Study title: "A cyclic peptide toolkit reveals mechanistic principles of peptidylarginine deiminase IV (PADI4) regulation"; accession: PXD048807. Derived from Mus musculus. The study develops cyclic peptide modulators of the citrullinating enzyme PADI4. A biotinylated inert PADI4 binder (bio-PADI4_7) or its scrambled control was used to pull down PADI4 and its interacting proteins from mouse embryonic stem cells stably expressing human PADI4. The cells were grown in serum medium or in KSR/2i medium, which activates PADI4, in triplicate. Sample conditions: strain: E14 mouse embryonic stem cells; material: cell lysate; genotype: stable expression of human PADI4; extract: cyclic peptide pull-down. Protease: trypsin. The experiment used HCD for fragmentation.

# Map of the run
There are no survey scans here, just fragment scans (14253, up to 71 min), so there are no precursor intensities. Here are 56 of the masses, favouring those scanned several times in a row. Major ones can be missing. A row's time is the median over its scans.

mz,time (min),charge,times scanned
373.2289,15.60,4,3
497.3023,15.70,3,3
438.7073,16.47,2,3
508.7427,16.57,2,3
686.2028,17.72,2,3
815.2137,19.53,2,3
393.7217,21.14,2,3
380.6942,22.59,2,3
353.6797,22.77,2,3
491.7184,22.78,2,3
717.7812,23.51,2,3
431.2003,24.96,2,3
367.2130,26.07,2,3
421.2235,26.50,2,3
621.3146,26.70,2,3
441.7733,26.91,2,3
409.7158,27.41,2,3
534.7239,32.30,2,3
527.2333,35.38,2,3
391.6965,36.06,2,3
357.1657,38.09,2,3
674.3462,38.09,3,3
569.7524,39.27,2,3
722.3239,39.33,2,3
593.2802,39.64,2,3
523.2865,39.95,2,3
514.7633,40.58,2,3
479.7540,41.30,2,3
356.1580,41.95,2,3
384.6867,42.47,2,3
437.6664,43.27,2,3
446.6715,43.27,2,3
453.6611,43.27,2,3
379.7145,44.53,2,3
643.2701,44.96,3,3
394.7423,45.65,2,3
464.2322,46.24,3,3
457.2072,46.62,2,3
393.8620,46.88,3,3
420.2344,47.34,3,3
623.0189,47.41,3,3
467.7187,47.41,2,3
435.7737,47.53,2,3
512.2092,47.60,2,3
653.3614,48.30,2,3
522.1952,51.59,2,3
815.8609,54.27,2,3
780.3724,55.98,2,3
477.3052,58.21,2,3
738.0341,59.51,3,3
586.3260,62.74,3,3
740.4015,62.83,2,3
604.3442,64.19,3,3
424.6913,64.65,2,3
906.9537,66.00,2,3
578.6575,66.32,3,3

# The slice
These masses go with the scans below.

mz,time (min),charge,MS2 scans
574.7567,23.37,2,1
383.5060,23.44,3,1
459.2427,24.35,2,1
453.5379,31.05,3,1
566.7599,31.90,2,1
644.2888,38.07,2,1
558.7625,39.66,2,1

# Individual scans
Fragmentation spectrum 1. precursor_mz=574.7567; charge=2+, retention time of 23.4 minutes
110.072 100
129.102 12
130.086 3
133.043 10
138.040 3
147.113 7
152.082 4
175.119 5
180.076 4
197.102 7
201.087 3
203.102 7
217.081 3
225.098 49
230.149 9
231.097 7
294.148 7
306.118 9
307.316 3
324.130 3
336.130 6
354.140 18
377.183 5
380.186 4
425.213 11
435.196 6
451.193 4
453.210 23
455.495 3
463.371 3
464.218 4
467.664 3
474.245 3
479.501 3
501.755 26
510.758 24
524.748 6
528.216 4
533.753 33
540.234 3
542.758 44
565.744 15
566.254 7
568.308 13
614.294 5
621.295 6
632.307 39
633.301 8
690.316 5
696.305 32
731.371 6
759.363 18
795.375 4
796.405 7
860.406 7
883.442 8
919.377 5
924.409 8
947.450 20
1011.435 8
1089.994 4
Top hit: HSEVPASM(ox)M(ox)K (0.99)
Fragment annotation:
| m/z | ion |
|---|---|
| 147.11 | y1 |
| 294.15 | y2 |
| 528.22 | y4 |
| 696.31 | y6 |
| 795.38 | y7 |
| 924.41 | y8 |
| 1011.44 | y9 |
| 225.10 | b2 |
| 354.14 | b3 |
| 453.21 | b4 |
| 621.30 | b6 |
| 129.10 | y1-H2O |
| 130.09 | y1-NH3 |
| 230.15 | y2-CH4SO |
| 377.18 | y3-CH4SO |
| 464.22 | y4-CH4SO |
| 632.31 | y6-CH4SO |
| 731.37 | y7-CH4SO |
| 947.45 | y9-CH4SO |
| 336.13 | b3-H2O |
| 435.20 | b4-H2O |
| 690.32 | b7-H2O |
| 197.10 | a2 |
| 425.21 | a4 |
| 542.76 | prec-CH4SO++ |
| 565.74 | prec-H2O++ |
| 217.08 | internal SE |
| 110.07 | immonium H |

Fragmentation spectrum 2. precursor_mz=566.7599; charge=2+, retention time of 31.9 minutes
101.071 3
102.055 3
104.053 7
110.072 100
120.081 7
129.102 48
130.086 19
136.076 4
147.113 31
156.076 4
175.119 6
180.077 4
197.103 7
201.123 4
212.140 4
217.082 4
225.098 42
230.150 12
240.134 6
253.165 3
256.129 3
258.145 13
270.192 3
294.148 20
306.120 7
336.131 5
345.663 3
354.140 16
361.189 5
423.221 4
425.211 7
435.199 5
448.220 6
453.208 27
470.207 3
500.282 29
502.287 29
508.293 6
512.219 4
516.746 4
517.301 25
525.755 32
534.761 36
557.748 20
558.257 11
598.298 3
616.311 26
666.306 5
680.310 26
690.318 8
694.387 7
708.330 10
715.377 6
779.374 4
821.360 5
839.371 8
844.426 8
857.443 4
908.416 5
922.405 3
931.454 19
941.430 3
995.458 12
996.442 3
Relative to scan 1, this peptide measures about 15.99 Da lighter. The peaks in common include that scan's b2, b3, b4, y1 and y2. Shifted by that mass: scan 1's y4 to 512.22, y6 to 680.31, y7 to 779.37, y8 to 908.42, y9 to 995.46.
Top hit: HSEVPASMM(ox)K (0.99)
Fragment annotation:
| m/z | ion |
|---|---|
| 147.11 | y1 |
| 294.15 | y2 |
| 512.22 | y4 |
| 680.31 | y6 |
| 779.37 | y7 |
| 908.42 | y8 |
| 995.46 | y9 |
| 225.10 | b2 |
| 354.14 | b3 |
| 453.21 | b4 |
| 708.33 | b7 |
| 839.37 | b8 |
| 129.10 | y1-H2O |
| 130.09 | y1-NH3 |
| 230.15 | y2-CH4SO |
| 361.19 | y3-CH4SO |
| 448.22 | y4-CH4SO |
| 616.31 | y6-CH4SO |
| 715.38 | y7-CH4SO |
| 844.43 | y8-CH4SO |
| 931.45 | y9-CH4SO |
| 336.13 | b3-H2O |
| 435.20 | b4-H2O |
| 690.32 | b7-H2O |
| 345.66 | b7-H2O++ |
| 821.36 | b8-H2O |
| 922.41 | b9-CH4SO |
| 197.10 | a2 |
| 425.21 | a4 |
| 534.76 | prec-CH4SO++ |
| 557.75 | prec-H2O++ |
| 217.08 | internal SE |
| 256.13 | internal PAS |
| 102.06 | immonium E |
| 104.05 | immonium M |
| 110.07 | immonium H |

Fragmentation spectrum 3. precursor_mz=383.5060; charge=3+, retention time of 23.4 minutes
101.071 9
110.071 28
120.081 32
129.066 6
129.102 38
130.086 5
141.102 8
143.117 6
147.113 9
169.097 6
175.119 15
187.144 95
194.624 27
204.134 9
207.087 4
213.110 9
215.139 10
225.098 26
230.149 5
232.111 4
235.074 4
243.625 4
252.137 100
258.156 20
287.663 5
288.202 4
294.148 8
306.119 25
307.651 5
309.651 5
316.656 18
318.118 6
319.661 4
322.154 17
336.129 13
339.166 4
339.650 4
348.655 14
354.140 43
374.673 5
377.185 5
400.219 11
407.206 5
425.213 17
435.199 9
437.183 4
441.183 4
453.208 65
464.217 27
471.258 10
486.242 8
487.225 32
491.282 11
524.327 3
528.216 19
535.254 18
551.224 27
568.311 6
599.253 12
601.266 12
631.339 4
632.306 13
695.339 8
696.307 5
Same neutral mass as scan 1, at another charge and at about the same time. Shared peaks include scan 1's b2, b3, b4, y1, y2, y4 and y6.
Top hit: HSEVPASM(ox)M(ox)K (0.99)
Fragment annotation:
| m/z | ion |
|---|---|
| 147.11 | y1 |
| 294.15 | y2 |
| 441.18 | y3 |
| 528.22 | y4 |
| 599.25 | y5 |
| 696.31 | y6 |
| 348.66 | y6++ |
| 225.10 | b2 |
| 354.14 | b3 |
| 453.21 | b4 |
| 129.10 | y1-H2O |
| 130.09 | y1-NH3 |
| 230.15 | y2-CH4SO |
| 377.19 | y3-CH4SO |
| 464.22 | y4-CH4SO |
| 535.25 | y5-CH4SO |
| 632.31 | y6-CH4SO |
| 316.66 | y6-CH4SO++ |
| 339.65 | y6-H2O++ |
| 207.09 | b2-H2O |
| 336.13 | b3-H2O |
| 435.20 | b4-H2O |
| 425.21 | a4 |
| 110.07 | immonium H |

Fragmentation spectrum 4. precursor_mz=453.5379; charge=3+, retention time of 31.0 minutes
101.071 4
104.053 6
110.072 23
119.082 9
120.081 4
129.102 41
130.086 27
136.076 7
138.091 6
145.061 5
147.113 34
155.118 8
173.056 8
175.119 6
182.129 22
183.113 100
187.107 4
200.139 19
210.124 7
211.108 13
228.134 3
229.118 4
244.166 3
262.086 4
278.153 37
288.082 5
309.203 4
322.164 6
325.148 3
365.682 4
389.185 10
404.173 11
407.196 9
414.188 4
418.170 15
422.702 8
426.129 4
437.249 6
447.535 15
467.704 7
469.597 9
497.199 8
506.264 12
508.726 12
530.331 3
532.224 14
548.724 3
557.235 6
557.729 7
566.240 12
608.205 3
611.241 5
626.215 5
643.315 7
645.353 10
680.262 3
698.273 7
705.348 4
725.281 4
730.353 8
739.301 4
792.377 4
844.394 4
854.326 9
Top hit: QVDGDNSHVEMK (0.99)
Fragment annotation:
| m/z | ion |
|---|---|
| 147.11 | y1 |
| 278.15 | y2 |
| 407.20 | y3 |
| 506.26 | y4 |
| 322.16 | y5++ |
| 730.35 | y6 |
| 365.68 | y6++ |
| 844.39 | y7 |
| 422.70 | y7++ |
| 508.73 | y9++ |
| 566.24 | y10++ |
| 228.13 | b2 |
| 129.10 | y1-H2O |
| 130.09 | y1-NH3 |
| 389.19 | y3-H2O |
| 414.19 | y7-NH3++ |
| 557.24 | y10-H2O++ |
| 557.73 | y10-NH3++ |
| 210.12 | b2-H2O |
| 211.11 | b2-NH3 |
| 325.15 | b3-H2O |
| 497.20 | b5-H2O |
| 611.24 | b6-H2O |
| 698.27 | b7-H2O |
| 418.17 | b8-H2O++ |
| 467.70 | b9-H2O++ |
| 532.22 | b10-H2O++ |
| 101.07 | a1 |
| 200.14 | a2 |
| 447.54 | prec-H2O+++ |
| 145.06 | internal DG-CO |
| 173.06 | internal DG |
| 229.12 | internal VE |
| 288.08 | internal DGD |
| 104.05 | immonium M |
| 110.07 | immonium H |

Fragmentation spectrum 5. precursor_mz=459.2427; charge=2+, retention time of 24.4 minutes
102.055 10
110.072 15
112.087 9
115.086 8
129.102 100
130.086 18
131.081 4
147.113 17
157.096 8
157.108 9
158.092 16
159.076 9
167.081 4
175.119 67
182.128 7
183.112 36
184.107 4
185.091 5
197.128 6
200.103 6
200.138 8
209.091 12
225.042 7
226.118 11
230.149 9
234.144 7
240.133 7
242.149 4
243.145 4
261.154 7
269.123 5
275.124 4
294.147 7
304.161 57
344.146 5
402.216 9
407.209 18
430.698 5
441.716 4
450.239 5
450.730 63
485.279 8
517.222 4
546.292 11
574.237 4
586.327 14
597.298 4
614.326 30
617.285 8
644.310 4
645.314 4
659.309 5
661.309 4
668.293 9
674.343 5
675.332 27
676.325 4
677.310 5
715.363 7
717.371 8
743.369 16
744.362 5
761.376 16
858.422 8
Top hit: RSLQEER (0.95)
Fragment annotation:
| m/z | ion |
|---|---|
| 175.12 | y1 |
| 304.16 | y2 |
| 674.34 | y5 |
| 761.38 | y6 |
| 485.28 | b4 |
| 243.15 | b4++ |
| 614.33 | b5 |
| 743.37 | b6 |
| 157.11 | y1-H2O |
| 158.09 | y1-NH3 |
| 744.36 | y6-NH3 |
| 234.14 | b4-H2O++ |
| 597.30 | b5-NH3 |
| 586.33 | a5 |
| 450.24 | prec-H2O++ |
| 450.73 | prec-NH3++ |
| 102.06 | immonium E |
| 112.09 | immonium R-NH3 |

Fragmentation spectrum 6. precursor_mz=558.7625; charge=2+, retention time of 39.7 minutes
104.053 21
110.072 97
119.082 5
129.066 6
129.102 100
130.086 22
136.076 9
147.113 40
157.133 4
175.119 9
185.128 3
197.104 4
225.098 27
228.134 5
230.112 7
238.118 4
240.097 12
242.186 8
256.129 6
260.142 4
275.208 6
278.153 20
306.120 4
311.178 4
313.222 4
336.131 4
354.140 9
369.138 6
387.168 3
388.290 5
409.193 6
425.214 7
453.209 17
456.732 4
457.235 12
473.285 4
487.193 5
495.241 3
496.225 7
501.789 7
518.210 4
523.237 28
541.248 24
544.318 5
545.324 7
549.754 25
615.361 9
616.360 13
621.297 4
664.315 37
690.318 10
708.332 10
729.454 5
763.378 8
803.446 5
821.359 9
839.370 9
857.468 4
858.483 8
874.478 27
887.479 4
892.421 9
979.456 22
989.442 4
Relative to scan 2, the neutral mass is about 15.99 Da lighter. Shared peaks include scan 2's b2, b3, b4, b7, b8 and y1. Moved by the same mass: that scan's y2 to 278.15, y4 to 496.23, y6 to 664.32, y7 to 763.38, y8 to 892.42.
Top hit: HSEVPASMMK (0.99)
Fragment annotation:
| m/z | ion |
|---|---|
| 147.11 | y1 |
| 278.15 | y2 |
| 409.19 | y3 |
| 496.23 | y4 |
| 664.32 | y6 |
| 763.38 | y7 |
| 892.42 | y8 |
| 979.46 | y9 |
| 225.10 | b2 |
| 354.14 | b3 |
| 453.21 | b4 |
| 621.30 | b6 |
| 708.33 | b7 |
| 839.37 | b8 |
| 129.10 | y1-H2O |
| 130.09 | y1-NH3 |
| 260.14 | y2-H2O |
| 336.13 | b3-H2O |
| 690.32 | b7-H2O |
| 821.36 | b8-H2O |
| 197.10 | a2 |
| 425.21 | a4 |
| 549.75 | prec-H2O++ |
| 238.12 | internal PAS-H2O |
| 256.13 | internal PAS |
| 387.17 | internal PASM |
| 518.21 | internal PASMM |
| 104.05 | immonium M |
| 110.07 | immonium H |

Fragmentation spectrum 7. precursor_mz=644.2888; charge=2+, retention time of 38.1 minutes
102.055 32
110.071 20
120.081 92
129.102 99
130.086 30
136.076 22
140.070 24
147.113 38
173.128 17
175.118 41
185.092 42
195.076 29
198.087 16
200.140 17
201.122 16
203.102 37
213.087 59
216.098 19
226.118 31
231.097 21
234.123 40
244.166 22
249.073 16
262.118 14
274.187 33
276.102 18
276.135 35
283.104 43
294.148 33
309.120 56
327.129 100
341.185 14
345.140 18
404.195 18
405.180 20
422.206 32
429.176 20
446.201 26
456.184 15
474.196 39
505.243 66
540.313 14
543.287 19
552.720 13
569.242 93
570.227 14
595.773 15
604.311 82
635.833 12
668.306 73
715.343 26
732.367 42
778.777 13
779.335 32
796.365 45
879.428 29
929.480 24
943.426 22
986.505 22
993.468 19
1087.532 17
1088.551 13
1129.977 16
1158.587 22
Top hit: ETNFQVM(ox)QM(ox)K (0.99)
Fragment annotation:
| m/z | ion |
|---|---|
| 147.11 | y1 |
| 294.15 | y2 |
| 422.21 | y3 |
| 569.24 | y4 |
| 668.31 | y5 |
| 796.37 | y6 |
| 943.43 | y7 |
| 231.10 | b2 |
| 345.14 | b3 |
| 129.10 | y1-H2O |
| 130.09 | y1-NH3 |
| 276.14 | y2-H2O |
| 404.20 | y3-H2O |
| 405.18 | y3-NH3 |
| 505.24 | y4-CH4SO |
| 604.31 | y5-CH4SO |
| 732.37 | y6-CH4SO |
| 779.34 | y6-NH3 |
| 213.09 | b2-H2O |
| 327.13 | b3-H2O |
| 474.20 | b4-H2O |
| 102.06 | a1 |
| 203.10 | a2 |
| 120.08 | immonium F |

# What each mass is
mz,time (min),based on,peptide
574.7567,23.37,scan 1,HSEVPASM(ox)M(ox)K
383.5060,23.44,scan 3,HSEVPASM(ox)M(ox)K
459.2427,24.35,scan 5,RSLQEER
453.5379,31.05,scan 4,QVDGDNSHVEMK
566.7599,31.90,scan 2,HSEVPASMM(ox)K
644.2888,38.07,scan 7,ETNFQVM(ox)QM(ox)K
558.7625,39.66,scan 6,HSEVPASMMK